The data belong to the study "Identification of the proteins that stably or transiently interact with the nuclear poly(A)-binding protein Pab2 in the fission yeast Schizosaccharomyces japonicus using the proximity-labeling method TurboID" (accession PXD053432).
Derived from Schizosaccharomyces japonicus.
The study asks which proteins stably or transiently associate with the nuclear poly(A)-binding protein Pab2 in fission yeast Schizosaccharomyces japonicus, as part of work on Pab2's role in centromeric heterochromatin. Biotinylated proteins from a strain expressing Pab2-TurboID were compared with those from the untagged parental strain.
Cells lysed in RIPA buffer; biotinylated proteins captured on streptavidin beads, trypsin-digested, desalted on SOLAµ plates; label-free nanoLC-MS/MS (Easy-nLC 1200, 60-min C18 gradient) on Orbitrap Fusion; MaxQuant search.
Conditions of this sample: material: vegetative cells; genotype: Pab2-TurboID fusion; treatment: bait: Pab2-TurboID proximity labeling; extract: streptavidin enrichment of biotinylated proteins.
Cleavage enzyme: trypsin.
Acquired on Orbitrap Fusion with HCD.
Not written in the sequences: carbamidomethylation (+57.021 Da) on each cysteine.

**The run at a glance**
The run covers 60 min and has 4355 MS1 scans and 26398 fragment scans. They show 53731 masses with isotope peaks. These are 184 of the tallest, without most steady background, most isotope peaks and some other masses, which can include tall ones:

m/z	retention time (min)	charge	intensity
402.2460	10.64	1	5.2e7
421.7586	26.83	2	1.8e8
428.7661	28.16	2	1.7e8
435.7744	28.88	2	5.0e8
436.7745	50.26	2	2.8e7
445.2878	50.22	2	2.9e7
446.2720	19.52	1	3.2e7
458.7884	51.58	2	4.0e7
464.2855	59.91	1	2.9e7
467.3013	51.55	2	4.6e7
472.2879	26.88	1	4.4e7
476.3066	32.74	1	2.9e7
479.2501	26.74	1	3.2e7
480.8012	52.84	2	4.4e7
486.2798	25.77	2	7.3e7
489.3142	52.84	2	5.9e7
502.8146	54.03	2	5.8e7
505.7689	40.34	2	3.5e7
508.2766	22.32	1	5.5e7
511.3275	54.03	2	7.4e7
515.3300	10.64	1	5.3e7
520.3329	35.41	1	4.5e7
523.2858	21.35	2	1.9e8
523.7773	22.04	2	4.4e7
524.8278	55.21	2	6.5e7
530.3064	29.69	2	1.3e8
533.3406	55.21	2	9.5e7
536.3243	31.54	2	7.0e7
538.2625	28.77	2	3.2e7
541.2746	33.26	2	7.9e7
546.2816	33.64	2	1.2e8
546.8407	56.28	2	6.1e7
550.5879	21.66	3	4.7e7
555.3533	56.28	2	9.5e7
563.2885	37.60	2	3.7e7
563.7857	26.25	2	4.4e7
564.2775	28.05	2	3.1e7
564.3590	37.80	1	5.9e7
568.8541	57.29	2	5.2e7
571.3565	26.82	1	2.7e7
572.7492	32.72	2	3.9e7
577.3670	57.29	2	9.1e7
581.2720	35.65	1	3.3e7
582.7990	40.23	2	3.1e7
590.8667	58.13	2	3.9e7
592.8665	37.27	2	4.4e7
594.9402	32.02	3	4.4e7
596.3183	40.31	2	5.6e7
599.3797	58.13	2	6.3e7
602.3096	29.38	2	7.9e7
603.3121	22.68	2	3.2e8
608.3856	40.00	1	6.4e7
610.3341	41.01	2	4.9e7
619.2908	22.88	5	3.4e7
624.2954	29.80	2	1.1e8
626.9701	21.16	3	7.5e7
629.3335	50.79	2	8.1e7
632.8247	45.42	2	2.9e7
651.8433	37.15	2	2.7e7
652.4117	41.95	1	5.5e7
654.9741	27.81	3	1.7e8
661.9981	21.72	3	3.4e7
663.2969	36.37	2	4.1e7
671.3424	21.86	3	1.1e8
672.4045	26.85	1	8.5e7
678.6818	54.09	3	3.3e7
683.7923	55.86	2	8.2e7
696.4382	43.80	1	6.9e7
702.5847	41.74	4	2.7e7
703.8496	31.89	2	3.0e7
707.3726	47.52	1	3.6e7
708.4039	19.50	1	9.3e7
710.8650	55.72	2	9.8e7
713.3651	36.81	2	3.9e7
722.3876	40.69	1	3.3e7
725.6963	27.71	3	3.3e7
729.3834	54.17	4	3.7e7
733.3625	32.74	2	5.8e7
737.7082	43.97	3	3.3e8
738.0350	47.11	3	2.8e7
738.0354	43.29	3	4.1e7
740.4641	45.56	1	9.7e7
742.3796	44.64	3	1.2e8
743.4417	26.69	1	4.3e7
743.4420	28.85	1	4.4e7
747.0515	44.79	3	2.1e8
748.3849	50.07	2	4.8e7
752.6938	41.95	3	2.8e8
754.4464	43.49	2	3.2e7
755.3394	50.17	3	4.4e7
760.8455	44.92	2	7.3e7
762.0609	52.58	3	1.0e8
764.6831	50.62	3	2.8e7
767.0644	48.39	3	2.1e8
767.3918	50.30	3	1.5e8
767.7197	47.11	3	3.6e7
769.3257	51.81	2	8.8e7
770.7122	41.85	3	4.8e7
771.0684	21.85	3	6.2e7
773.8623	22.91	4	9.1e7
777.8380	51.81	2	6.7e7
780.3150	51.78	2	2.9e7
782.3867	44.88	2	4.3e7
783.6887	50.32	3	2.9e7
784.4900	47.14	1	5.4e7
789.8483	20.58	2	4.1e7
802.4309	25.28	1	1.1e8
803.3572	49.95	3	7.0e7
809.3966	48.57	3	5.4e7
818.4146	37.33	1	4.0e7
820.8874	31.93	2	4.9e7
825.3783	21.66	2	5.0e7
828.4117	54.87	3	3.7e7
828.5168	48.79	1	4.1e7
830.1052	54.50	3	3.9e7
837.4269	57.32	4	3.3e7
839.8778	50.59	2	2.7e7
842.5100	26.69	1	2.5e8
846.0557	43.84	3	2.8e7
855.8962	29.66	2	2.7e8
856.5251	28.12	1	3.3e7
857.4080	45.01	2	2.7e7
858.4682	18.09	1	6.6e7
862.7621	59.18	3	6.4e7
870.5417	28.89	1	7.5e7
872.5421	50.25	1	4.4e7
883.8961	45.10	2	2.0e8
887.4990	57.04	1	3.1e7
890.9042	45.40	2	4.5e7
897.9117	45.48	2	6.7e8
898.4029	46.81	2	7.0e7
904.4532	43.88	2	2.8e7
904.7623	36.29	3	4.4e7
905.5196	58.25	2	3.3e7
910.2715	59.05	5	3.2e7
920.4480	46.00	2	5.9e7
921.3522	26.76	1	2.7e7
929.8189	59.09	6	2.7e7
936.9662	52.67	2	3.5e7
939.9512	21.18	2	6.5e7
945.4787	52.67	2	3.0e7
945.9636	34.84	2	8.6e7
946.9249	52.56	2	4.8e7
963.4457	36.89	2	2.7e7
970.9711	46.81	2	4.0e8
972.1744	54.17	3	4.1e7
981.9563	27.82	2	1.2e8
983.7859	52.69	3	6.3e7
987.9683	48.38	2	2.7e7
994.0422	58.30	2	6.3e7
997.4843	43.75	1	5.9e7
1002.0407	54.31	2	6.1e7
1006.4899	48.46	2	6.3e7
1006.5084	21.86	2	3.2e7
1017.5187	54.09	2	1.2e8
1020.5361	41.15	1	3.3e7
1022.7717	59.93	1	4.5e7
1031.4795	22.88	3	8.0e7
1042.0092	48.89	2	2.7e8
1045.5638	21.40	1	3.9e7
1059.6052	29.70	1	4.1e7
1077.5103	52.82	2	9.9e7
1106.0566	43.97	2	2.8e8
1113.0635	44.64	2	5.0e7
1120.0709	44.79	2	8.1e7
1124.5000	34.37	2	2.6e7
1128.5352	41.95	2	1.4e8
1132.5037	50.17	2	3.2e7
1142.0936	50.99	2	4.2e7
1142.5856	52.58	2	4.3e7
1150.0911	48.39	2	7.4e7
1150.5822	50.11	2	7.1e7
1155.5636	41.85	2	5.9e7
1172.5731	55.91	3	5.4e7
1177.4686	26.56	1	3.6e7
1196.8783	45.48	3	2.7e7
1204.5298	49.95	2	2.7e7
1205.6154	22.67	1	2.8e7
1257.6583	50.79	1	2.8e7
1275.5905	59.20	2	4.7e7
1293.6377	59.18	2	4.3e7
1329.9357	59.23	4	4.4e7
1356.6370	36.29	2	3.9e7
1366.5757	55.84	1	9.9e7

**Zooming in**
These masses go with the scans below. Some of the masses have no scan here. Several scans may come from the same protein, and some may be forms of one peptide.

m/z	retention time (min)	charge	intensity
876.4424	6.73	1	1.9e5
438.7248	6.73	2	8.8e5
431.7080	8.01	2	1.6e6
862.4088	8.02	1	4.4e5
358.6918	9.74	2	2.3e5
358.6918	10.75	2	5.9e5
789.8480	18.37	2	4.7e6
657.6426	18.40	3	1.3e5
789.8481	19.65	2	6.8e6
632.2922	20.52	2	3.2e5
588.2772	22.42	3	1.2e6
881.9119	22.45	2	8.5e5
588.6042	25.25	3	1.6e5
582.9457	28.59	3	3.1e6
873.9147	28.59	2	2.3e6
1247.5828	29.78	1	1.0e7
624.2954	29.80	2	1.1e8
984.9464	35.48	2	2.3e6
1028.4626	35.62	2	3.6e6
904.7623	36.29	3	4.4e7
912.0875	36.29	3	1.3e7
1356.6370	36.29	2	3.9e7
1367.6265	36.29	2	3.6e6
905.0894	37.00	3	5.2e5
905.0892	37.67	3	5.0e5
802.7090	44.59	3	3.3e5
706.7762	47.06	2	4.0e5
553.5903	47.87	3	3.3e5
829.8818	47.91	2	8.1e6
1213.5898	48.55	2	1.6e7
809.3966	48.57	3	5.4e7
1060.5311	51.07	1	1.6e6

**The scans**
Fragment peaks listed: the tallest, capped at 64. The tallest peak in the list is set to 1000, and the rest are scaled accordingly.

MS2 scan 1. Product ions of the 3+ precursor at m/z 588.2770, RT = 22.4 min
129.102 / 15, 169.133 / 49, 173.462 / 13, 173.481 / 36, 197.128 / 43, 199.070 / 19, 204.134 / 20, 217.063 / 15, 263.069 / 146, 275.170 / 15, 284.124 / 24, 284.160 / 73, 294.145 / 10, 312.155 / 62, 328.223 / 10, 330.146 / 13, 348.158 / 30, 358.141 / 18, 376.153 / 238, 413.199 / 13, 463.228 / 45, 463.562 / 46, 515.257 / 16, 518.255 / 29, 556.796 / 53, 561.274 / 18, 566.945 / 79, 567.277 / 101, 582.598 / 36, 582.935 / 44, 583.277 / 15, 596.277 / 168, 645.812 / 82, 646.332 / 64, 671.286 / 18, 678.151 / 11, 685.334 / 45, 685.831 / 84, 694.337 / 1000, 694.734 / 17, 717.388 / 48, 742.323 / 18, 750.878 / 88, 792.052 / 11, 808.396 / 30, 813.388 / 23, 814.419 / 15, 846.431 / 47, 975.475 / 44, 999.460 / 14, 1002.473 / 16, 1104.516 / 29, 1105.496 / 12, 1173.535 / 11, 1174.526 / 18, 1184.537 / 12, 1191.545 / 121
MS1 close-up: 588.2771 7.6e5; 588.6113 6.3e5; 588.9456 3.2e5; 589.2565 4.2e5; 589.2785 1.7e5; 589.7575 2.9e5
Proposed peptide: M[+15.9949]DIPVSEEEAKENAGK (0.99)
Source protein: Reticulon-like protein (rtn1, B6JZ25)
Matched peaks: 694.34 -> y(13)(2+), 376.15 -> b(3), 596.28 -> y(11)(2+), 263.07 -> b(2), 1191.55 -> y(11), 567.28 -> prec-CH4SO(3+) 13C, 750.88 -> y(14)(2+), 685.83 -> y(13)-NH3(2+), 645.81 -> y(12)(2+), 566.95 -> prec-CH4SO(3+), 284.16 -> PVS internal, 312.16 -> b(3)-CH4SO, 169.13 -> PV-CO internal, 717.39 -> y(7), 846.43 -> y(8), 463.56 -> y(13)(3+) 13C, 685.33 -> y(13)-H2O(2+), 463.23 -> y(13)(3+), 582.94 -> prec-NH3(3+) 13C, 975.48 -> y(9), 197.13 -> PV internal, 582.60 -> prec-NH3(3+), 348.16 -> a(3), 808.40 -> y(15)(2+), 1104.52 -> y(10), 518.26 -> y(5), 204.13 -> y(2), 199.07 -> b(2)-CH4SO, 358.14 -> b(3)-H2O, 1174.53 -> y(11)-NH3, 671.29 -> PVSEEE internal, 129.10 -> y(1)-H2O, 275.17 -> y(3), 413.20 -> PVSE internal, 1173.54 -> y(11)-H2O

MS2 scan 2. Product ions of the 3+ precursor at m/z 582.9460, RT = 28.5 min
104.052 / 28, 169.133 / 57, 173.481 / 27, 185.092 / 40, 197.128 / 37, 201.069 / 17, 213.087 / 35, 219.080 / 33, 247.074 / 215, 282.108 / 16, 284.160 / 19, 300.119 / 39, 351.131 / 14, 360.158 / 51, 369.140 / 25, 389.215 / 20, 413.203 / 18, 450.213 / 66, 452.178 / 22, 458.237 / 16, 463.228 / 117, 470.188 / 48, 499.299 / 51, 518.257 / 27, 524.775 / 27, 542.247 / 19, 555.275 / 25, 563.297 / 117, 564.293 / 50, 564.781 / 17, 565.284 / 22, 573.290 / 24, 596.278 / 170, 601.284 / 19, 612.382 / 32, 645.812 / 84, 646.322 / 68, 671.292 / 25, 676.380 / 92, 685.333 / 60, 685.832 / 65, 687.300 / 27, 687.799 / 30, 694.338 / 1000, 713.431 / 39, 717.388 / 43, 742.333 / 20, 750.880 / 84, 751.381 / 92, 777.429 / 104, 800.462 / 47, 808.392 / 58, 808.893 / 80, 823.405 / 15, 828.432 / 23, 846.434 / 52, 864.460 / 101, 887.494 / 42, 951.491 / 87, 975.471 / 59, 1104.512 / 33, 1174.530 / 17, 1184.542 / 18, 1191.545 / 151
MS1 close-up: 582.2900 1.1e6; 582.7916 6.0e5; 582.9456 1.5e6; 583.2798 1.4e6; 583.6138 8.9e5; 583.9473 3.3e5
Compared with scan 1, this peptide measures about 15.99 Da lighter. Shared peaks include that scan's y(10), y(11), y(11)(2+), y(12)(2+), y(13)(2+), y(13)(3+), y(14)(2+) and y(15)(2+). Shifted by that mass: that scan's b(2) to 247.07, b(3) to 360.16.
Proposed peptide: MDIPVSEEEAKENAGK (0.99)
Source protein: Reticulon-like protein (rtn1, B6JZ25)
Matched peaks: 694.34 -> y(13)(2+), 247.07 -> b(2), 596.28 -> y(11)(2+), 1191.55 -> y(11), 463.23 -> y(13)(3+), 751.38 -> y(14)(2+) 13C, 645.81 -> y(12)(2+), 750.88 -> y(14)(2+), 808.89 -> y(15)(2+) 13C, 685.83 -> y(13)-H2O(2+) 13C, 685.33 -> y(13)-H2O(2+), 975.47 -> y(9), 808.39 -> y(15)(2+), 169.13 -> PV-CO internal, 846.43 -> y(8), 360.16 -> b(3), 717.39 -> y(7), 197.13 -> PV internal, 1104.51 -> y(10), 219.08 -> a(2), 104.05 -> imm(M), 518.26 -> y(5), 671.29 -> b(12)-NH3(2+), 389.22 -> y(4), 284.16 -> PVS internal, 542.25 -> PVSEE internal, 413.20 -> PVSE internal, 1174.53 -> y(11)-NH3
Likely interfering peptide: DPSSTILQM[+15.9949]R [z=2] - 213.09 -> b(2), 300.12 -> b(3), 450.21 -> y(3), 563.30 -> y(4), 601.28 -> b(6), 676.38 -> y(5), 777.43 -> y(6), 864.46 -> y(7), 951.49 -> y(8)

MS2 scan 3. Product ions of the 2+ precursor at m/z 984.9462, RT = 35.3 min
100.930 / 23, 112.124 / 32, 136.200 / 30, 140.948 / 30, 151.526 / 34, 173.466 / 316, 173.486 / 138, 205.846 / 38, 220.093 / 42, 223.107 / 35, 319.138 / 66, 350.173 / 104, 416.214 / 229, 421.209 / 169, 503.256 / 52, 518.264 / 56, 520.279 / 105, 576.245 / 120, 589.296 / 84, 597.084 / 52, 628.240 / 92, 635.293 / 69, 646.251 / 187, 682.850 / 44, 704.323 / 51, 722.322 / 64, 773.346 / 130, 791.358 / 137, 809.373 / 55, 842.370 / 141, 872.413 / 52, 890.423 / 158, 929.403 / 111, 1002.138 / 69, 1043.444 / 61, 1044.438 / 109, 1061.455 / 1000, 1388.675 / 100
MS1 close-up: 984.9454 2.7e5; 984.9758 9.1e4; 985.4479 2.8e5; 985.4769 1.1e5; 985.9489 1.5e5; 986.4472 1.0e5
Proposed peptide: SYVAVDSSVPEGTTCPVSN (0.99)
Source protein: Reticulon-like protein (rtn1, B6JZ25)
Matched peaks: 1061.46 -> y(10), 416.21 -> y(4), 646.25 -> PEGTTC internal, 421.21 -> b(4), 890.42 -> b(9)-H2O, 791.36 -> b(8)-H2O, 576.25 -> y(5), 1044.44 -> y(10)-NH3, 520.28 -> b(5), 350.17 -> b(3), 635.29 -> b(6), 722.32 -> b(7), 1043.44 -> y(10)-H2O, 809.37 -> b(8), 704.32 -> b(7)-H2O, 220.09 -> y(2), 223.11 -> a(2)

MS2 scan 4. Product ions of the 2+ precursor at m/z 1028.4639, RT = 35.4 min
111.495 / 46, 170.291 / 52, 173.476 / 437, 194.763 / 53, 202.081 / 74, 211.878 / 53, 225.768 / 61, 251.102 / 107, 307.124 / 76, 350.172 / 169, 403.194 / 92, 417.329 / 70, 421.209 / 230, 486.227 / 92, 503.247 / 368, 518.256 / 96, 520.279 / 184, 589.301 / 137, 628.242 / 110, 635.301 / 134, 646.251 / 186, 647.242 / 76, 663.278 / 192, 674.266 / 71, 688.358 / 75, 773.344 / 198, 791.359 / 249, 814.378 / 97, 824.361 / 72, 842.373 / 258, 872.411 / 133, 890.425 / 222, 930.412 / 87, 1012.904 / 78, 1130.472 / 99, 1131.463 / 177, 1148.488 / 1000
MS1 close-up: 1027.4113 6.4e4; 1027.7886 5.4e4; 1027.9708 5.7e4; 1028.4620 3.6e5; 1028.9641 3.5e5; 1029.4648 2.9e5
Relative to scan 3, the neutral mass is about 87.04 Da heavier. Recurring here: that scan's b(3), b(4), b(5) and b(6). Moved by the same mass: that scan's y(2) to 307.12 (y(3) here), y(4) to 503.25 (y(5) here), y(5) to 663.28 (y(6) here), y(10) to 1148.49 (y(11) here).
Proposed peptide: SYVAVDSSVPEGTTCPVSNS (0.90)
Source protein: Reticulon-like protein (rtn1, B6JZ25)
Matched peaks: 1148.49 -> y(11), 503.25 -> y(5), 791.36 -> b(8)-H2O, 421.21 -> b(4), 890.43 -> b(9)-H2O, 663.28 -> y(6), 646.25 -> y(6)-NH3, 520.28 -> b(5), 1131.46 -> y(11)-NH3, 350.17 -> b(3), 635.30 -> b(6), 251.10 -> b(2), 1130.47 -> y(11)-H2O, 403.19 -> b(4)-H2O, 486.23 -> y(5)-NH3, 307.12 -> y(3), 202.08 -> y(2)-H2O

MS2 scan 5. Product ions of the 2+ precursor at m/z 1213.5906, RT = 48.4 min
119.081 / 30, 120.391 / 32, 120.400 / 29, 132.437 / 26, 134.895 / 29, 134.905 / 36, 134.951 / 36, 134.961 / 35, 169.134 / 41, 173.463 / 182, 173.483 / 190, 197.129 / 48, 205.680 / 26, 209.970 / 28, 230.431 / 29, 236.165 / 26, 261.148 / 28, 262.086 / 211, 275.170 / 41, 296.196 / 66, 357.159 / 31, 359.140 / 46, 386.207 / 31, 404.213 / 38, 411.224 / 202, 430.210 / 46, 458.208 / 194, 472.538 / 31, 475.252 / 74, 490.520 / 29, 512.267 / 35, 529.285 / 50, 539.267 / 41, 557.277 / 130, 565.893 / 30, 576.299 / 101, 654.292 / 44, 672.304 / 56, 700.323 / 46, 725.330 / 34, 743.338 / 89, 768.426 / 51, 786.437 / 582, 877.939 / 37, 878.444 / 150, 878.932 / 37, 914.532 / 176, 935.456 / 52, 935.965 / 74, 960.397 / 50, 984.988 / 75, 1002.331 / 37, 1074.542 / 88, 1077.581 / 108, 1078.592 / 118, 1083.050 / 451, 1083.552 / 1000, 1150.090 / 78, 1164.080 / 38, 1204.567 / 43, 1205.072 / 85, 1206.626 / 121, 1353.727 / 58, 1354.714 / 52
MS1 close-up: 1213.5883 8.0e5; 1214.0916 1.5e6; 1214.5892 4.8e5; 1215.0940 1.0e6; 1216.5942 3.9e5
Proposed peptide: TCPVVDAGCLFEYKPLTAEQK (0.99)
Source protein: Reticulon-like protein (rtn1, B6JZ25)
Matched peaks: 1083.55 -> y(19)(2+) 13C, 786.44 -> y(7), 1083.05 -> y(19)(2+), 262.09 -> b(2), 411.22 -> PVVD internal, 458.21 -> b(4), 914.53 -> y(8), 557.28 -> b(5), 1206.63 -> y(10), 1078.59 -> y(9) 13C, 1077.58 -> y(9), 576.30 -> y(5), 743.34 -> b(7), 1074.54 -> y(19)-NH3(2+), 1205.07 -> prec-NH3(2+), 984.99 -> y(17)(2+), 935.97 -> y(16)(2+) 13C, 475.25 -> y(4), 296.20 -> PVV internal, 672.30 -> b(6), 935.46 -> y(16)(2+), 768.43 -> y(7)-H2O, 960.40 -> b(9), 197.13 -> PV internal, 359.14 -> b(3), 430.21 -> a(4), 654.29 -> b(6)-H2O, 169.13 -> PV-CO internal, 275.17 -> y(2), 539.27 -> b(5)-H2O, 404.21 -> y(3), 877.94 -> y(15)(2+), 725.33 -> b(7)-H2O, 386.21 -> y(3)-H2O, 357.16 -> CPV internal

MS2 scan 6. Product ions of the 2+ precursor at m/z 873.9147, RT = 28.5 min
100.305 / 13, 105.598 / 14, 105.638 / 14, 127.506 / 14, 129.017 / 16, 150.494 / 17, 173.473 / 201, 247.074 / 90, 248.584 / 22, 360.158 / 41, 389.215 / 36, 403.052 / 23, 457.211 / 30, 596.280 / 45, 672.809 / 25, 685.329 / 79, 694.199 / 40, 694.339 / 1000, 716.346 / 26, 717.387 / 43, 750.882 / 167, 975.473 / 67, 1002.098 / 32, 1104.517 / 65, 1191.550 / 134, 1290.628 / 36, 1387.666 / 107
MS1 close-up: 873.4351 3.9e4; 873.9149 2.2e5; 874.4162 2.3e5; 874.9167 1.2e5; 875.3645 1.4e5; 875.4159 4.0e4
Same neutral mass as scan 2, in a different charge state and at about the same time. The peaks in common include that scan's y(4), y(7), y(9), y(10), y(11), y(11)(2+), y(13)(2+) and y(14)(2+).
Proposed peptide: MDIPVSEEEAKENAGK (0.99)
Source protein: Reticulon-like protein (rtn1, B6JZ25)
Matched peaks: 694.34 -> y(13)(2+), 750.88 -> y(14)(2+), 1191.55 -> y(11), 1387.67 -> y(13), 247.07 -> b(2), 685.33 -> y(13)-H2O(2+), 975.47 -> y(9), 1104.52 -> y(10), 596.28 -> y(11)(2+), 717.39 -> y(7), 360.16 -> b(3), 1290.63 -> y(12), 389.22 -> y(4), 457.21 -> b(4)

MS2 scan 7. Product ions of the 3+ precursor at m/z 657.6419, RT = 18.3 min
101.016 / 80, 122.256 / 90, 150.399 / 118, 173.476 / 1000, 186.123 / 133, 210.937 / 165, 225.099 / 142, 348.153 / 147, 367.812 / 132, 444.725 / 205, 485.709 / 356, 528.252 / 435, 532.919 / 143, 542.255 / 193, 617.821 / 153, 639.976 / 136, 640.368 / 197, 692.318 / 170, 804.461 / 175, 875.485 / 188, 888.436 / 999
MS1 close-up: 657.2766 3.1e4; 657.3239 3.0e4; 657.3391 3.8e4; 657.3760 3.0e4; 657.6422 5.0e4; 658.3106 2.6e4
Proposed peptide: NVHDNKM[+15.9949]DIPVSEEEAK (0.60)
Source protein: Reticulon-like protein (rtn1, B6JZ25), if the peptide is right
Matched peaks: 888.44 -> y(8), 485.71 -> b(8)(2+), 444.73 -> y(8)(2+), 542.26 -> b(9)(2+), 692.32 -> y(6)

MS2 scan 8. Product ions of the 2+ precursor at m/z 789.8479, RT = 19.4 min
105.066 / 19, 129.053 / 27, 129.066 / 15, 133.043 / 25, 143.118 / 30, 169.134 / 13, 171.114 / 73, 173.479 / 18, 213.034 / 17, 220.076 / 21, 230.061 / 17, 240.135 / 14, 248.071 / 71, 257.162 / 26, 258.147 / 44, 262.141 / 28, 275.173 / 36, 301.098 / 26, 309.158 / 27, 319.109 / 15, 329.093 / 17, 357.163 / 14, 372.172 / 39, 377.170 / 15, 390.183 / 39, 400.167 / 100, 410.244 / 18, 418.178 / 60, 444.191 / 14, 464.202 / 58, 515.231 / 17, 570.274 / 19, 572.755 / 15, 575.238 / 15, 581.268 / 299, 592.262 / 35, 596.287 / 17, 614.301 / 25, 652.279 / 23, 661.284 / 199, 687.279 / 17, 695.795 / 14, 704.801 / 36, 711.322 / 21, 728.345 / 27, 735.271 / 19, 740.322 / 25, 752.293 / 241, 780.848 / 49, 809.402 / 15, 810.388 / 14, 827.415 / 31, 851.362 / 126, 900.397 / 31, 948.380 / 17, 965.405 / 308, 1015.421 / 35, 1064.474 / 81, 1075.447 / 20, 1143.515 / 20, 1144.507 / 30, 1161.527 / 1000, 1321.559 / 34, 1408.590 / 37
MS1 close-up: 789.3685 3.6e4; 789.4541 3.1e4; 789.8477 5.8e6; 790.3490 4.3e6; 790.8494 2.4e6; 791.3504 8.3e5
Proposed peptide: VASCPVNVCQSDDK (0.99)
Source protein: Reticulon-like protein (rtn1, B6JZ25)
Matched peaks: 1161.53 -> y(10), 965.41 -> y(8), 581.27 -> y(10)(2+), 752.29 -> y(6), 661.28 -> y(11)(2+), 851.36 -> y(7), 400.17 -> b(4)-H2O, 1064.47 -> y(9), 171.11 -> b(2), 248.07 -> SC internal, 418.18 -> b(4), 464.20 -> y(4), 780.85 -> prec-H2O(2+), 258.15 -> b(3), 390.18 -> a(4), 1408.59 -> y(12), 704.80 -> y(12)(2+), 592.26 -> y(5), 1321.56 -> y(11), 827.42 -> b(8), 143.12 -> a(2), 1144.51 -> y(10)-NH3, 262.14 -> y(2), 728.35 -> b(7), 301.10 -> ASC-H2O internal, 614.30 -> b(6), 133.04 -> imm(C(cam)), 740.32 -> y(13)(2+), 652.28 -> y(11)-H2O(2+), 220.08 -> SC-CO internal, 711.32 -> b(7)-NH3, 1143.52 -> y(10)-H2O, 735.27 -> y(6)-NH3, 570.27 -> PVNVC internal, 410.24 -> PVNV internal, 515.23 -> b(5), 948.38 -> y(8)-NH3, 230.06 -> SC-H2O internal, 596.29 -> b(6)-H2O, 572.76 -> y(10)-NH3(2+), 575.24 -> y(5)-NH3, 319.11 -> ASC internal, 809.40 -> b(8)-H2O, 377.17 -> y(3), 357.16 -> CPV internal, 240.14 -> b(3)-H2O, 695.80 -> y(12)-H2O(2+), 444.19 -> SCPV internal, 810.39 -> b(8)-NH3

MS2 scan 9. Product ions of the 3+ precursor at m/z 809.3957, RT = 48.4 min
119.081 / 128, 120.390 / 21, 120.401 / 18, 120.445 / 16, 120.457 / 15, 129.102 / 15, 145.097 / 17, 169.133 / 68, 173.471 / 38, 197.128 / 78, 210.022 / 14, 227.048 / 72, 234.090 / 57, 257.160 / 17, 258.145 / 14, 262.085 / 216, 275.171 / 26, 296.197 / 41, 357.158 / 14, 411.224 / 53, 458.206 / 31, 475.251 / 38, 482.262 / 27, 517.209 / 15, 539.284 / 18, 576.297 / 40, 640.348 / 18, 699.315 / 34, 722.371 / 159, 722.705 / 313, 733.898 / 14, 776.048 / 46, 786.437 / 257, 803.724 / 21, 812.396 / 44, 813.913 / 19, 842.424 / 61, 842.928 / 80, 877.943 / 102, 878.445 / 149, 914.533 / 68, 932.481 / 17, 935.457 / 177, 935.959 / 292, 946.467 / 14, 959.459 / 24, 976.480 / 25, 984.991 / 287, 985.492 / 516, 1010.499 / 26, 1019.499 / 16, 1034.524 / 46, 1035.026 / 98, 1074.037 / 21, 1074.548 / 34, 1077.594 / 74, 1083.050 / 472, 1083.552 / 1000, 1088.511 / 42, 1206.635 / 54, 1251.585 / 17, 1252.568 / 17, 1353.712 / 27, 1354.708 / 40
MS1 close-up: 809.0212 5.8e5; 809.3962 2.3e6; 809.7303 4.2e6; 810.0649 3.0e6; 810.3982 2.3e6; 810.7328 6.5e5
The same neutral mass as scan 5, at another charge and at about the same time. The peaks in common include that scan's y(7), y(8), y(9), y(10), y(15)(2+), y(16)(2+), y(17)(2+) and y(19)(2+).
Proposed peptide: TCPVVDAGCLFEYKPLTAEQK (0.99)
Source protein: Reticulon-like protein (rtn1, B6JZ25)
Matched peaks: 1083.55 -> y(19)(2+) 13C, 985.49 -> y(17)(2+) 13C, 1083.05 -> y(19)(2+), 722.71 -> y(19)(3+) 13C, 935.96 -> y(16)(2+) 13C, 984.99 -> y(17)(2+), 786.44 -> y(7), 262.09 -> b(2), 935.46 -> y(16)(2+), 722.37 -> y(19)(3+), 878.45 -> y(15)(2+) 13C, 877.94 -> y(15)(2+), 1035.03 -> y(18)(2+) 13C, 842.93 -> y(14)(2+) 13C, 1077.59 -> y(9), 914.53 -> y(8), 842.42 -> y(14)(2+), 234.09 -> a(2), 1206.64 -> y(10), 411.22 -> PVVD internal, 1034.52 -> y(18)(2+), 296.20 -> PVV internal, 576.30 -> y(5), 1354.71 -> y(11) 13C, 475.25 -> y(4), 1074.55 -> y(19)-H2O(2+) 13C, 458.21 -> b(4), 482.26 -> PVVDA internal, 1353.71 -> y(11), 275.17 -> y(2), 803.72 -> prec-NH3(3+), 1074.04 -> y(19)-H2O(2+), 813.91 -> y(13)(2+), 539.28 -> PVVDAG internal, 257.16 -> y(2)-H2O, 129.10 -> y(1)-H2O, 733.90 -> y(12)(2+), 258.15 -> y(2)-NH3, 357.16 -> CPV internal

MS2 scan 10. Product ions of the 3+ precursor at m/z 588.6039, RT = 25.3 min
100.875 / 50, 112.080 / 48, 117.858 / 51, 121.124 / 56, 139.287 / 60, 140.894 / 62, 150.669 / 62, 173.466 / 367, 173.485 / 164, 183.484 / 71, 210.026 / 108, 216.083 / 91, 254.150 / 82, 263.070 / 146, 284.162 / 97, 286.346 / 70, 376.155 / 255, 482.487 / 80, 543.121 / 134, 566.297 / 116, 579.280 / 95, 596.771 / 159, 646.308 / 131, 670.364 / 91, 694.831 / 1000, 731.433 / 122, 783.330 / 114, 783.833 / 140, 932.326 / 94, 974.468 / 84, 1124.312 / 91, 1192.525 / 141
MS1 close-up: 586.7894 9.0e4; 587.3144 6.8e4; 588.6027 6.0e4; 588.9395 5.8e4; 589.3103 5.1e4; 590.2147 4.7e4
Compared with scan 1, this peptide measures about 0.98 Da heavier. Recurring here: that scan's b(2) and b(3). Shifted by that mass, divided by the ion's charge: scan 1's y(11) to 1192.53, y(11)(2+) to 596.77, y(12)(2+) to 646.31, y(13)(2+) to 694.83.
Proposed peptide: M[+15.9949]DIPVSEEEAKEN[+0.9840]AGK (0.60)
Source protein: Reticulon-like protein (rtn1, B6JZ25), if the peptide is right
Matched peaks: 694.83 -> y(13)(2+), 376.16 -> b(3), 596.77 -> y(11)(2+), 263.07 -> b(2), 1192.53 -> y(11), 646.31 -> y(12)(2+), 284.16 -> PVS internal

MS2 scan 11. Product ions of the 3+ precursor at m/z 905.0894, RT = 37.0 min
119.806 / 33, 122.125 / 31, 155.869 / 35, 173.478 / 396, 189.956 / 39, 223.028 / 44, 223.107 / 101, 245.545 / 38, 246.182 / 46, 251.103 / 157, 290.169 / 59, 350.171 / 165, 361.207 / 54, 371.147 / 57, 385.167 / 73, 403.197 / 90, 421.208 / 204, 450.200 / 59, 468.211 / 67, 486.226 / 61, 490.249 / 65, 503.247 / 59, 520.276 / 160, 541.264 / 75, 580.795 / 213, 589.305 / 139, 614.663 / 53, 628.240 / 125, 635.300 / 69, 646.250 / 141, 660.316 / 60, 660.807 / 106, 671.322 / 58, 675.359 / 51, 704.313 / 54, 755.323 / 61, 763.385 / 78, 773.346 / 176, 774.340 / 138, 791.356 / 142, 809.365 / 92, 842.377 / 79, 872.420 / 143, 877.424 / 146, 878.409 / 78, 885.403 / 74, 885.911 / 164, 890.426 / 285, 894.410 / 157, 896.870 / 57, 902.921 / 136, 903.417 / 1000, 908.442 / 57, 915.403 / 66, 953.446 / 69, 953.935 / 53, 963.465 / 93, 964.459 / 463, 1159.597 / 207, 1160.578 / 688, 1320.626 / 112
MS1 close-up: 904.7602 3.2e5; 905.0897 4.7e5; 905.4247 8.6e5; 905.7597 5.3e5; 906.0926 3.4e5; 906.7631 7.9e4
Compared with scan 4, this peptide measures about 657.33 Da heavier. The peaks in common include scan 4's b(2), b(3), b(4), b(5) and b(6). Moved by the same mass: scan 4's y(3) to 964.46 (y(9) here), y(5) to 1160.58 (y(11) here), y(6) to 1320.63 (y(12) here).
Proposed peptide: SYVAVDSSVPEGTTCPVSNSSVEN[+0.9840]VK (0.99)
Source protein: Reticulon-like protein (rtn1, B6JZ25)
Matched peaks: 903.42 -> y(17)(2+), 1160.58 -> y(11), 964.46 -> y(9), 890.43 -> b(9)-H2O, 580.80 -> y(11)(2+), 421.21 -> b(4), 350.17 -> b(3), 520.28 -> b(5), 894.41 -> y(17)-H2O(2+), 251.10 -> b(2), 877.42 -> y(8), 791.36 -> b(8)-H2O, 646.25 -> PEGTTC internal, 1320.63 -> y(12), 660.81 -> y(12)(2+), 223.11 -> a(2), 809.37 -> b(8), 403.20 -> b(4)-H2O, 763.39 -> y(7), 635.30 -> b(6), 490.25 -> y(4), 908.44 -> b(9), 361.21 -> y(3), 246.18 -> y(2)

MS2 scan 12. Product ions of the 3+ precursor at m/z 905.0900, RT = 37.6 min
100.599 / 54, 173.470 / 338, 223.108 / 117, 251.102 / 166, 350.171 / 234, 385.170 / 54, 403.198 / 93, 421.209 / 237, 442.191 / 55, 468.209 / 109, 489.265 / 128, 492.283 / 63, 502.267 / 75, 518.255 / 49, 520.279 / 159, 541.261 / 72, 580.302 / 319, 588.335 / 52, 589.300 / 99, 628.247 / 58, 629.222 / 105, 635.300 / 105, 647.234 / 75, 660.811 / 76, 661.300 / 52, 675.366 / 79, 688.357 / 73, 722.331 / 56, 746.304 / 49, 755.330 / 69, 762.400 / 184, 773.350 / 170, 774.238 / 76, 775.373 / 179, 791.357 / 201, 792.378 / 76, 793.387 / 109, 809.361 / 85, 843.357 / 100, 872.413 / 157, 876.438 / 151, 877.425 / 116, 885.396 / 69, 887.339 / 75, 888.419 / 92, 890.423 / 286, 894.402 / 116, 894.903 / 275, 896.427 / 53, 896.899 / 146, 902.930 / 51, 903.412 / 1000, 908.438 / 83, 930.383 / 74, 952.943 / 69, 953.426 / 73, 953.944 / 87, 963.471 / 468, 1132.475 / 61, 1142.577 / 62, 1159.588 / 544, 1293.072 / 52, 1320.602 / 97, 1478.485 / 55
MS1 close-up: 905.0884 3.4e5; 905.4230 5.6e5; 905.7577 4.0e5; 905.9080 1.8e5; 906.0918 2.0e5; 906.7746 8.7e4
Proposed peptide: unknown

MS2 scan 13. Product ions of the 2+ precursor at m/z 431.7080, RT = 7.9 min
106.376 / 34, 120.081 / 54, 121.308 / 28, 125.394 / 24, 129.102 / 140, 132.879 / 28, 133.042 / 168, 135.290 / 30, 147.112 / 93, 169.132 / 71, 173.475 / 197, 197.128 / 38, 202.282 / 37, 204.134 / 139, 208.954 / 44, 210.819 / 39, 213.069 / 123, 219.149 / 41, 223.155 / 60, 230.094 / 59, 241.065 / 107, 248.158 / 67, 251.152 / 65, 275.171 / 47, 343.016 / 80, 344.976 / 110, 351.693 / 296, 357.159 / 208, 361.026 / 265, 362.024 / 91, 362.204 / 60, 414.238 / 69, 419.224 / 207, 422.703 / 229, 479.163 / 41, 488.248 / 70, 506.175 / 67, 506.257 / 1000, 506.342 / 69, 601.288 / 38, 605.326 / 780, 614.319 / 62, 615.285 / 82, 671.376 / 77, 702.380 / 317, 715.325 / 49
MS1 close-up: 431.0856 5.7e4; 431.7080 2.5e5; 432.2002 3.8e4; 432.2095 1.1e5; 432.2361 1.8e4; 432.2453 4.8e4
Proposed peptide: CPVSGSAGK (0.99)
Source protein: Reticulon-like protein (rtn1, B6JZ25)
Matched peaks: 506.26 -> y(6), 605.33 -> y(7), 702.38 -> y(8), 351.69 -> y(8)(2+), 422.70 -> prec-H2O(2+), 357.16 -> b(3), 419.22 -> y(5), 133.04 -> a(1), 129.10 -> y(1)-H2O, 204.13 -> y(2), 147.11 -> y(1), 169.13 -> PV-CO internal, 488.25 -> y(6)-H2O, 362.20 -> y(4), 230.09 -> a(2), 275.17 -> y(3), 197.13 -> PV internal

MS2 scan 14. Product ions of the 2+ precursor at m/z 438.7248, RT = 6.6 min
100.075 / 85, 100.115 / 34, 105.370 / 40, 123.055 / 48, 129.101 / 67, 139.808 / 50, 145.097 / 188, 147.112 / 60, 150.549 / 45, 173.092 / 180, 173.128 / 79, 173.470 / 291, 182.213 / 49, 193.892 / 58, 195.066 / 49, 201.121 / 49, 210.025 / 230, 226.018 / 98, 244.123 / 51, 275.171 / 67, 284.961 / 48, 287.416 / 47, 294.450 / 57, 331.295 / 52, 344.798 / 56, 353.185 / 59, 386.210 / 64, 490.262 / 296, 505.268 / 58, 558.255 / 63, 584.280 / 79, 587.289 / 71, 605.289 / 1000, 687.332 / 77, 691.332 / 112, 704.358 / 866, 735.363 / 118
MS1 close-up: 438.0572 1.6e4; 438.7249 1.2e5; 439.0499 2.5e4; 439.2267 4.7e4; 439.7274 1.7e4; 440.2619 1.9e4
Proposed peptide: ATVDSQQK (0.99)
Source protein: Reticulon-like protein (rtn1, B6JZ25)
Matched peaks: 605.29 -> y(5), 704.36 -> y(6), 490.26 -> y(4), 145.10 -> a(2), 173.09 -> b(2), 687.33 -> y(6)-NH3, 275.17 -> y(2), 129.10 -> y(1)-H2O, 147.11 -> y(1)

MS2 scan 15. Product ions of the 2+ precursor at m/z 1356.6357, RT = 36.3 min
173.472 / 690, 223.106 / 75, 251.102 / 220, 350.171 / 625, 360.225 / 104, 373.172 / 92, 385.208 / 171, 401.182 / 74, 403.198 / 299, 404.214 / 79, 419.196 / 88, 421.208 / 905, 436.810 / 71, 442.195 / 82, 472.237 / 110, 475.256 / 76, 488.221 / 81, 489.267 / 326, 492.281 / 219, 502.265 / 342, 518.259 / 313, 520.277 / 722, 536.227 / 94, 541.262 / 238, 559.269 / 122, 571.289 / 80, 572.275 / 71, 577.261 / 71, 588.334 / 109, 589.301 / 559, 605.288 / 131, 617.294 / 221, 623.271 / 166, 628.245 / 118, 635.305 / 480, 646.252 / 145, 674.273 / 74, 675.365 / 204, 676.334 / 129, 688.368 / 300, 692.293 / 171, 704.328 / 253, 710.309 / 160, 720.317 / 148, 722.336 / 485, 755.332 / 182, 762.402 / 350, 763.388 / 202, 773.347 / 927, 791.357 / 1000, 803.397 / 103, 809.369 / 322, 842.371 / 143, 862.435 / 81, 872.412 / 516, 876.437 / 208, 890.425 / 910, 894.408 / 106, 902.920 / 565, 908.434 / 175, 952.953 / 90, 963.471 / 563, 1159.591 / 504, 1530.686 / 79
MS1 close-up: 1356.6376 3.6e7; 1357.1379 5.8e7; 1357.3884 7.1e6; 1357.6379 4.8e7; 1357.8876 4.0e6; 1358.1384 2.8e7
Compared with scan 11, this peptide measures about 0.99 Da lighter. The peaks in common include scan 11's b(2), b(3), b(4), b(5), b(6), b(8) and b(9). Moved by the same mass: scan 11's y(3) to 360.23, y(4) to 489.27, y(7) to 762.40, y(8) to 876.44, y(9) to 963.47.
Proposed peptide: SYVAVDSSVPEGTTCPVSNSSVENVK (0.99)
Source protein: Reticulon-like protein (rtn1, B6JZ25)
Matched peaks: 791.36 -> b(8)-H2O, 890.43 -> b(9)-H2O, 421.21 -> b(4), 520.28 -> b(5), 350.17 -> b(3), 902.92 -> y(17)(2+), 963.47 -> y(9), 1159.59 -> y(11), 722.34 -> b(7), 635.31 -> b(6), 762.40 -> y(7), 502.27 -> b(5)-H2O, 489.27 -> y(4), 809.37 -> b(8), 403.20 -> b(4)-H2O, 704.33 -> b(7)-H2O, 617.29 -> b(6)-H2O, 251.10 -> b(2), 492.28 -> a(5), 876.44 -> y(8), 675.37 -> y(6), 908.43 -> b(9), 385.21 -> VAVD internal, 646.25 -> PEGTTC internal, 472.24 -> y(4)-NH3, 588.33 -> y(5), 894.41 -> y(17)-NH3(2+), 360.23 -> y(3), 373.17 -> AVDS internal, 223.11 -> a(2)

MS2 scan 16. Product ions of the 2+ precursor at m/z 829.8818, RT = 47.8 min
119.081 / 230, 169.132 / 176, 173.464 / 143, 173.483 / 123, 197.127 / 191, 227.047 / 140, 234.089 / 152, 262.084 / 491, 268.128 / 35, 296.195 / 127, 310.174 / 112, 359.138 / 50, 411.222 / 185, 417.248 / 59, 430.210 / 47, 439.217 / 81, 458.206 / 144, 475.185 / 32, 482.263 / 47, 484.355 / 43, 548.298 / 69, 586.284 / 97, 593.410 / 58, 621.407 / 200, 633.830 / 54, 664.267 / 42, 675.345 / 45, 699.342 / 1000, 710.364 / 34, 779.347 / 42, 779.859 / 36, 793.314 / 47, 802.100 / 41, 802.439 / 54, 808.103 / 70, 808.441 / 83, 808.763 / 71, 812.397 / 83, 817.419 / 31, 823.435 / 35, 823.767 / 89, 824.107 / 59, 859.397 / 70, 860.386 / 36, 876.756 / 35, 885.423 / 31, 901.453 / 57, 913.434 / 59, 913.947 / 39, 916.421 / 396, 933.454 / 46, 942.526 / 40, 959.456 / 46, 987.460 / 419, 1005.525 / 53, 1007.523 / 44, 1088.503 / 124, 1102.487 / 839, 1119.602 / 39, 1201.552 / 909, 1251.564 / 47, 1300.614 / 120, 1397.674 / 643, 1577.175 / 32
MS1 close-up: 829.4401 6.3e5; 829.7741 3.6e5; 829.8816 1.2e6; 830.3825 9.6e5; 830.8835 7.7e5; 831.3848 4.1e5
Compared with scan 9, this peptide measures about 767.42 Da lighter. Recurring here: scan 9's b(2) and b(4). Shifted by that mass, divided by the ion's charge: scan 9's y(9) to 310.17 (y(2) here), y(10) to 439.22 (y(3) here), y(11) to 586.28 (y(4) here), y(19)(2+) to 699.34 (y(12)(2+) here).
Proposed peptide: TCPVVDAGCLFEYK (0.99)
Source protein: Reticulon-like protein (rtn1, B6JZ25)
Matched peaks: 699.34 -> y(12)(2+), 1201.55 -> y(10), 1102.49 -> y(9), 1397.67 -> y(12), 262.08 -> b(2), 987.46 -> y(8), 916.42 -> y(7), 197.13 -> PV internal, 411.22 -> PVVD internal, 169.13 -> PV-CO internal, 234.09 -> a(2), 458.21 -> b(4), 296.20 -> PVV internal, 1300.61 -> y(11), 310.17 -> y(2), 586.28 -> y(4), 439.22 -> y(3), 859.40 -> y(6), 359.14 -> b(3), 430.21 -> a(4), 482.26 -> PVVDA internal, 779.35 -> y(13)(2+)

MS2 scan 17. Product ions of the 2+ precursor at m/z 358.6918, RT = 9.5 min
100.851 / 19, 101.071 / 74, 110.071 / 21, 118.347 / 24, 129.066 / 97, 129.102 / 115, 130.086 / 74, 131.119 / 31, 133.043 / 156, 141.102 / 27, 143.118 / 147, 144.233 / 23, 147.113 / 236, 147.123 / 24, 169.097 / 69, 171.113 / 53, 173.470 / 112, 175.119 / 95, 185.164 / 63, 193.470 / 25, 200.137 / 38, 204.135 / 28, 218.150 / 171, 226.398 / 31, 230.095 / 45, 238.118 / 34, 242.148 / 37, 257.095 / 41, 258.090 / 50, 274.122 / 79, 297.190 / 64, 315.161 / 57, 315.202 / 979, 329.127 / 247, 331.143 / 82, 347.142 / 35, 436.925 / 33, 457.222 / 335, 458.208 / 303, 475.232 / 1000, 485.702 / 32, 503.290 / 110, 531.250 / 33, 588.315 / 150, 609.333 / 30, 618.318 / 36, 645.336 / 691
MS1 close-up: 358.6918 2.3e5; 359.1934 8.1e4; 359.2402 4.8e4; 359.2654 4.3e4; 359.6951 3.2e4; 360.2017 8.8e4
Proposed peptide: AGICPAK (0.99)
Source protein: Reticulon-like protein (rtn1, B6JZ25)
Matched peaks: 475.23 -> y(4), 315.20 -> y(3), 645.34 -> y(6), 457.22 -> y(4)-H2O, 458.21 -> y(4)-NH3, 329.13 -> CPA internal, 147.11 -> y(1), 218.15 -> y(2), 133.04 -> imm(C(cam)), 588.32 -> y(5), 143.12 -> GI-CO internal, 129.10 -> y(1)-H2O, 129.07 -> b(2), 331.14 -> GIC internal, 274.12 -> IC internal, 101.07 -> a(2), 130.09 -> y(1)-NH3, 169.10 -> PA internal, 297.19 -> y(3)-H2O, 171.11 -> GI internal, 258.09 -> CP internal, 230.10 -> CP-CO internal, 200.14 -> y(2)-H2O, 242.15 -> b(3), 238.12 -> y(4)(2+), 141.10 -> PA-CO internal

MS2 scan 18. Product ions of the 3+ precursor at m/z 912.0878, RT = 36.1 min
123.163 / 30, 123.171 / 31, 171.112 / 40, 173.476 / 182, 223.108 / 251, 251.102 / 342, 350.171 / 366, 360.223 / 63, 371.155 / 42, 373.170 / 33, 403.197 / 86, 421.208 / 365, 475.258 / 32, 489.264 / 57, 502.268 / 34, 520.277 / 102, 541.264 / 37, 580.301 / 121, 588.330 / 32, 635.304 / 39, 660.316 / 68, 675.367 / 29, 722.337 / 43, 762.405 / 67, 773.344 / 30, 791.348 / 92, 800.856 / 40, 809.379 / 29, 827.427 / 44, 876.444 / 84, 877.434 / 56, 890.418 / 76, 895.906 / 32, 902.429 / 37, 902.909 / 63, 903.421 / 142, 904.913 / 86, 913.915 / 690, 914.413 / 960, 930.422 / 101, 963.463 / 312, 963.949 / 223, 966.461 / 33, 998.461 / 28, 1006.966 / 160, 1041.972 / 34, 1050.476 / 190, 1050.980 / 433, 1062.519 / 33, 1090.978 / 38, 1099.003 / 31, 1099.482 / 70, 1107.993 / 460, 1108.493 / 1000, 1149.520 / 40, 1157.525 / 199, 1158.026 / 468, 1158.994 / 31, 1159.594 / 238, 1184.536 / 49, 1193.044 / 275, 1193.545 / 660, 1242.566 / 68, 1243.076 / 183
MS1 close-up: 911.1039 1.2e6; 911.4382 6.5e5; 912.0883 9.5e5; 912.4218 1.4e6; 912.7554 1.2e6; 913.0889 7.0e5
Against scan 15, this peptide measures about 21.98 Da heavier. Recurring here: that scan's y(3), y(4), y(5), y(6), y(7), y(8), y(9) and y(11). Shifted by that mass, divided by the ion's charge: that scan's y(17)(2+) to 913.92.
Proposed peptide: SYVAVDSSVPEGTTCPVSNSSVENVK and a sodium ion in place of a proton (+21.982 Da), position not fixed by the fragments (0.90)
Source protein: Reticulon-like protein (rtn1, B6JZ25)
Matched peaks: 1108.49 -> y(21)(2+) 13C, 914.41 -> y(17)(2+) 13C, 913.92 -> y(17)(2+), 1193.55 -> y(23)(2+) 13C, 1158.03 -> y(22)(2+) 13C, 1107.99 -> y(21)(2+), 1050.98 -> y(20)(2+) 13C, 350.17 -> b(3), 421.21 -> b(4), 251.10 -> b(2), 963.46 -> y(9), 1193.04 -> y(23)(2+), 223.11 -> a(2), 1159.59 -> y(11), 1157.53 -> y(22)(2+), 1050.48 -> y(20)(2+), 1243.08 -> y(24)(2+) 13C, 1006.97 -> y(19)(2+), 580.30 -> y(11)(2+), 520.28 -> b(5), 791.35 -> b(8)-H2O, 403.20 -> b(4)-H2O, 904.91 -> y(17)-H2O(2+), 876.44 -> y(8), 890.42 -> b(9)-H2O, 1099.48 -> y(21)-NH3(2+), 1242.57 -> y(24)(2+), 660.32 -> y(12)(2+), 762.41 -> y(7), 360.22 -> y(3), 489.26 -> y(4), 1184.54 -> y(23)-NH3(2+), 722.34 -> b(7), 171.11 -> VA internal, 635.30 -> b(6), 1041.97 -> y(20)-NH3(2+), 502.27 -> b(5)-H2O, 373.17 -> AVDS internal, 588.33 -> y(5), 675.37 -> y(6), 998.46 -> y(19)-NH3(2+)

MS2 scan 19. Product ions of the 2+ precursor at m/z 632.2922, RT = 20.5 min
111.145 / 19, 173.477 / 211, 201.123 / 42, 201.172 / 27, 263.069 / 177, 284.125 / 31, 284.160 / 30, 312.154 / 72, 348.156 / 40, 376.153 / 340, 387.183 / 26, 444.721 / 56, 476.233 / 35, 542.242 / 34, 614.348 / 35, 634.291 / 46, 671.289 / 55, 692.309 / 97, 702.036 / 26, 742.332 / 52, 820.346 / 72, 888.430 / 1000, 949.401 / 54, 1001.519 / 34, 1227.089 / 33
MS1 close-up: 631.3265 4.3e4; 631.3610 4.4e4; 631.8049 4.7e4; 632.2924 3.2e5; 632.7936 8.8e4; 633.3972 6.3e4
Relative to scan 1, this peptide measures about 499.24 Da lighter. The peaks in common include that scan's b(2) and b(3). Shifted by that mass, divided by the ion's charge: that scan's y(9) to 476.23 (y(4) here), y(11) to 692.31 (y(6) here), y(13)(2+) to 444.72 (y(8)(2+) here).
Proposed peptide: M[+15.9949]DIPVSEEEAK (0.90)
Source protein: Reticulon-like protein (rtn1, B6JZ25)
Matched peaks: 888.43 -> y(8), 376.15 -> b(3), 263.07 -> b(2), 692.31 -> y(6), 312.15 -> b(3)-CH4SO, 444.72 -> y(8)(2+), 671.29 -> PVSEEE internal, 201.12 -> y(2)-NH3, 348.16 -> a(3), 476.23 -> y(4), 542.24 -> PVSEE internal, 1001.52 -> y(9), 284.16 -> PVS internal, 387.18 -> y(7)-H2O(2+)

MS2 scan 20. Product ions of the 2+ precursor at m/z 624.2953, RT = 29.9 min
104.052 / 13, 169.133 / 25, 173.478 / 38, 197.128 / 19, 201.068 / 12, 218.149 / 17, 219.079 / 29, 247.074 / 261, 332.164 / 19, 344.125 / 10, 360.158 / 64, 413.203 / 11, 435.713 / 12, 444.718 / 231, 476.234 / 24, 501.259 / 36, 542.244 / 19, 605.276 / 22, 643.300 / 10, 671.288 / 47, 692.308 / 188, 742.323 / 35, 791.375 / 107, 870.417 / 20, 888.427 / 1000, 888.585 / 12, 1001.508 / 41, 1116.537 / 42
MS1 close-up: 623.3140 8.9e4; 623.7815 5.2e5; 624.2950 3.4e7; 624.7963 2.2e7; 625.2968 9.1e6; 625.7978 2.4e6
Relative to scan 19, the neutral mass is about 15.99 Da lighter. The peaks in common include scan 19's y(4), y(6), y(8), y(8)(2+) and y(9). Shifted by that mass: that scan's b(2) to 247.07, b(3) to 360.16.
Proposed peptide: MDIPVSEEEAK (0.99)
Source protein: Reticulon-like protein (rtn1, B6JZ25)
Matched peaks: 888.43 -> y(8), 247.07 -> b(2), 444.72 -> y(8)(2+), 692.31 -> y(6), 791.38 -> y(7), 360.16 -> b(3), 671.29 -> PVSEEE internal, 1116.54 -> y(10), 1001.51 -> y(9), 501.26 -> y(9)(2+), 219.08 -> a(2), 169.13 -> PV-CO internal, 476.23 -> y(4), 605.28 -> y(5), 870.42 -> y(8)-H2O, 332.16 -> a(3), 542.24 -> PVSEE internal, 197.13 -> PV internal, 218.15 -> y(2), 104.05 -> imm(M), 435.71 -> y(8)-H2O(2+), 413.20 -> PVSE internal

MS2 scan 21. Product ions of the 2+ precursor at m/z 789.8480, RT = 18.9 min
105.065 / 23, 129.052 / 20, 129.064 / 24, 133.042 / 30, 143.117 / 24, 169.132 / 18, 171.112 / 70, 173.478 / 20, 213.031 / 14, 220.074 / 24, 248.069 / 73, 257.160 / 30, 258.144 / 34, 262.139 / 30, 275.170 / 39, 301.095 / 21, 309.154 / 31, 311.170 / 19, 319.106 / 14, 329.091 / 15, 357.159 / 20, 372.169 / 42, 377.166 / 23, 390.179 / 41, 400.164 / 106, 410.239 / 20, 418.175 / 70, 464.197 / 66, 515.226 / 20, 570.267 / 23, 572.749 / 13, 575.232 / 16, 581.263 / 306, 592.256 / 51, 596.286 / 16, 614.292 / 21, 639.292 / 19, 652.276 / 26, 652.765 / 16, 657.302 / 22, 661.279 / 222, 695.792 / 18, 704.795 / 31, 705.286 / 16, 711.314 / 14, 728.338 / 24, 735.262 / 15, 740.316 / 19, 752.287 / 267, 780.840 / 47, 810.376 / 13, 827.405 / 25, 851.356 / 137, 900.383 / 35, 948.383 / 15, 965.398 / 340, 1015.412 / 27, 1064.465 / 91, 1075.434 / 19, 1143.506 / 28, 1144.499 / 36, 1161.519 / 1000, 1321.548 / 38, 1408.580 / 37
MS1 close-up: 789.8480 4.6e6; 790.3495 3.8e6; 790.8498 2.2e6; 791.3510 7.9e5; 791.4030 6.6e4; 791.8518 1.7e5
Same precursor as scan 8. Recurring here: scan 8's y(9), y(10), y(10)(2+), y(11), y(11)(2+), y(12), y(12)(2+) and y(13)(2+).
Proposed peptide: VASCPVNVCQSDDK (0.99)
Source protein: Reticulon-like protein (rtn1, B6JZ25)
Matched peaks: 1161.52 -> y(10), 965.40 -> y(8), 581.26 -> y(10)(2+), 752.29 -> y(6), 661.28 -> y(11)(2+), 851.36 -> y(7), 400.16 -> b(4)-H2O, 1064.47 -> y(9), 248.07 -> SC internal, 171.11 -> b(2), 418.18 -> b(4), 464.20 -> y(4), 592.26 -> y(5), 780.84 -> prec-H2O(2+), 390.18 -> a(4), 1321.55 -> y(11), 1408.58 -> y(12), 1144.50 -> y(10)-NH3, 258.14 -> b(3), 704.80 -> y(12)(2+), 262.14 -> y(2), 133.04 -> imm(C(cam)), 1143.51 -> y(10)-H2O, 652.28 -> y(11)-H2O(2+), 827.41 -> b(8), 728.34 -> b(7), 143.12 -> a(2), 220.07 -> SC-CO internal, 377.17 -> y(3), 570.27 -> PVNVC internal, 614.29 -> b(6), 301.10 -> ASC-H2O internal, 515.23 -> b(5), 357.16 -> CPV internal, 410.24 -> PVNV internal, 311.17 -> PVN internal, 740.32 -> y(13)(2+), 695.79 -> y(12)-H2O(2+), 652.77 -> y(11)-NH3(2+), 575.23 -> y(5)-NH3, 596.29 -> b(6)-H2O, 735.26 -> y(6)-NH3, 711.31 -> b(7)-NH3, 319.11 -> ASC internal, 572.75 -> y(10)-NH3(2+), 810.38 -> b(8)-NH3

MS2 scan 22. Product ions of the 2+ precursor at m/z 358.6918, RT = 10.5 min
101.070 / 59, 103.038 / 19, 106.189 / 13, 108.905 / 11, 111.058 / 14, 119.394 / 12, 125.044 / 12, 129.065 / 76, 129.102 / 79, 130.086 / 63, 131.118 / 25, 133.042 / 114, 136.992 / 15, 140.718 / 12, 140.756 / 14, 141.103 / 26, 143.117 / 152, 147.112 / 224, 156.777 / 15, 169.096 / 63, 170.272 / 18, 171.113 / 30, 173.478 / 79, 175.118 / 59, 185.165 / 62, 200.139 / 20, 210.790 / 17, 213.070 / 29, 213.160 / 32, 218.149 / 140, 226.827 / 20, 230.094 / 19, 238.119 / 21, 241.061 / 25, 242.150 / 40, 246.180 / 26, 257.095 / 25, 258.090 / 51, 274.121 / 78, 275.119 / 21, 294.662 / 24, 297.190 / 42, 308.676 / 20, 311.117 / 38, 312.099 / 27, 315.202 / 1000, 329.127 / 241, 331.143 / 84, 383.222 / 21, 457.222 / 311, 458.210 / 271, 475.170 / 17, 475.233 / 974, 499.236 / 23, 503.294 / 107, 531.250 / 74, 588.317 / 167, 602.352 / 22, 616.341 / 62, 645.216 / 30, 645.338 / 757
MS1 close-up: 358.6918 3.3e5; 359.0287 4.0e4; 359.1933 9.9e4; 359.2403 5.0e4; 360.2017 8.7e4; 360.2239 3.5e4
The same precursor as scan 17. Recurring here: that scan's b(3), y(1), y(2), y(3), y(4), y(4)(2+), y(5) and y(6).
Proposed peptide: AGICPAK (0.99)
Source protein: Reticulon-like protein (rtn1, B6JZ25)
Matched peaks: 315.20 -> y(3), 475.23 -> y(4), 645.34 -> y(6), 457.22 -> y(4)-H2O, 458.21 -> y(4)-NH3, 329.13 -> CPA internal, 147.11 -> y(1), 588.32 -> y(5), 143.12 -> GI-CO internal, 218.15 -> y(2), 133.04 -> imm(C(cam)), 331.14 -> GIC internal, 129.10 -> y(1)-H2O, 274.12 -> IC internal, 129.07 -> b(2), 130.09 -> y(1)-NH3, 169.10 -> PA internal, 101.07 -> a(2), 258.09 -> CP internal, 297.19 -> y(3)-H2O, 242.15 -> b(3), 171.11 -> GI internal, 141.10 -> PA-CO internal, 294.66 -> y(5)(2+), 499.24 -> b(5), 238.12 -> y(4)(2+), 200.14 -> y(2)-H2O, 230.09 -> CP-CO internal

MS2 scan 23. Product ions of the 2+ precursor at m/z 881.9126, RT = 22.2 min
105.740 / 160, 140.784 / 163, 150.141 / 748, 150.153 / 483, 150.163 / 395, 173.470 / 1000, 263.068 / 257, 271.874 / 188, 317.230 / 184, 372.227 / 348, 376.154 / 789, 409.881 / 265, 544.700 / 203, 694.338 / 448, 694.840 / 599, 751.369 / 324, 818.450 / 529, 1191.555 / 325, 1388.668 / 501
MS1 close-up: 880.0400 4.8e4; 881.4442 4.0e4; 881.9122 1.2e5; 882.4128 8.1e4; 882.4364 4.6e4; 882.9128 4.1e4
The same neutral mass as scan 1, at another charge and at about the same time. Recurring here: that scan's b(2), b(3), y(11) and y(13)(2+).
Proposed peptide: M[+15.9949]DIPVSEEEAKENAGK (0.60)
Source protein: Reticulon-like protein (rtn1, B6JZ25), if the peptide is right
Matched peaks: 376.15 -> b(3), 694.84 -> y(13)(2+) 13C, 694.34 -> y(13)(2+), 1191.56 -> y(11), 263.07 -> b(2)

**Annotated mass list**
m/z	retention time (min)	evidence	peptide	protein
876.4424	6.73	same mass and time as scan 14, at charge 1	ATVDSQQK	rtn1
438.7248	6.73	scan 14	ATVDSQQK	rtn1
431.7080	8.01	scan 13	CPVSGSAGK	rtn1
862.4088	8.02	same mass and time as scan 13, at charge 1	CPVSGSAGK	rtn1
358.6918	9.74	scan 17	AGICPAK	rtn1
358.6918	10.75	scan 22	AGICPAK	rtn1
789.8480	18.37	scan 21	VASCPVNVCQSDDK	rtn1
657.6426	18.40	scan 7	NVHDNKM[+15.9949]DIPVSEEEAK (uncertain)	rtn1, if the peptide is right
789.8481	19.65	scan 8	VASCPVNVCQSDDK	rtn1
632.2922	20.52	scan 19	M[+15.9949]DIPVSEEEAK	rtn1
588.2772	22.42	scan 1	M[+15.9949]DIPVSEEEAKENAGK	rtn1
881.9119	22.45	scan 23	M[+15.9949]DIPVSEEEAKENAGK (uncertain)	rtn1, if the peptide is right
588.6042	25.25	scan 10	M[+15.9949]DIPVSEEEAKEN[+0.9840]AGK (uncertain)	rtn1, if the peptide is right
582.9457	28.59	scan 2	MDIPVSEEEAKENAGK	rtn1
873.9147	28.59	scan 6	MDIPVSEEEAKENAGK	rtn1
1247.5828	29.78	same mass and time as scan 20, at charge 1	MDIPVSEEEAK	rtn1
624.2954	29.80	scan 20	MDIPVSEEEAK	rtn1
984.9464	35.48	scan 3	SYVAVDSSVPEGTTCPVSN	rtn1
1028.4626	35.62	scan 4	SYVAVDSSVPEGTTCPVSNS	rtn1
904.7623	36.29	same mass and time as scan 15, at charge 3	SYVAVDSSVPEGTTCPVSNSSVENVK	rtn1
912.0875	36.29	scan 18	SYVAVDSSVPEGTTCPVSNSSVENVK plus a sodium ion in place of a proton (+21.982 Da), site not determined	rtn1
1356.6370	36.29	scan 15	SYVAVDSSVPEGTTCPVSNSSVENVK	rtn1
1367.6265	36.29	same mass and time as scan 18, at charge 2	SYVAVDSSVPEGTTCPVSNSSVENVK plus a sodium ion in place of a proton (+21.982 Da), site not determined	rtn1
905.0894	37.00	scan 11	SYVAVDSSVPEGTTCPVSNSSVEN[+0.9840]VK	rtn1
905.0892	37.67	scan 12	no label	-
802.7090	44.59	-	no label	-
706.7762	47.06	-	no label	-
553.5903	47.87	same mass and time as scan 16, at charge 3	TCPVVDAGCLFEYK	rtn1
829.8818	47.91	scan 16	TCPVVDAGCLFEYK	rtn1
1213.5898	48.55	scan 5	TCPVVDAGCLFEYKPLTAEQK	rtn1
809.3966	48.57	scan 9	TCPVVDAGCLFEYKPLTAEQK	rtn1
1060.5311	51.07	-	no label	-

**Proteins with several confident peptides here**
- Scans 1, 2, 3, 4, 5, 6, 8, 9, 11, 13, 14, 15, 16, 17, 18, 19, 20, 21 and 22: 11 peptides of Reticulon-like protein (rtn1, B6JZ25). These scans cover residues 109-150, 157-172 and 179-221 of its 425 residues. Scans 7, 10 and 23 may belong here too.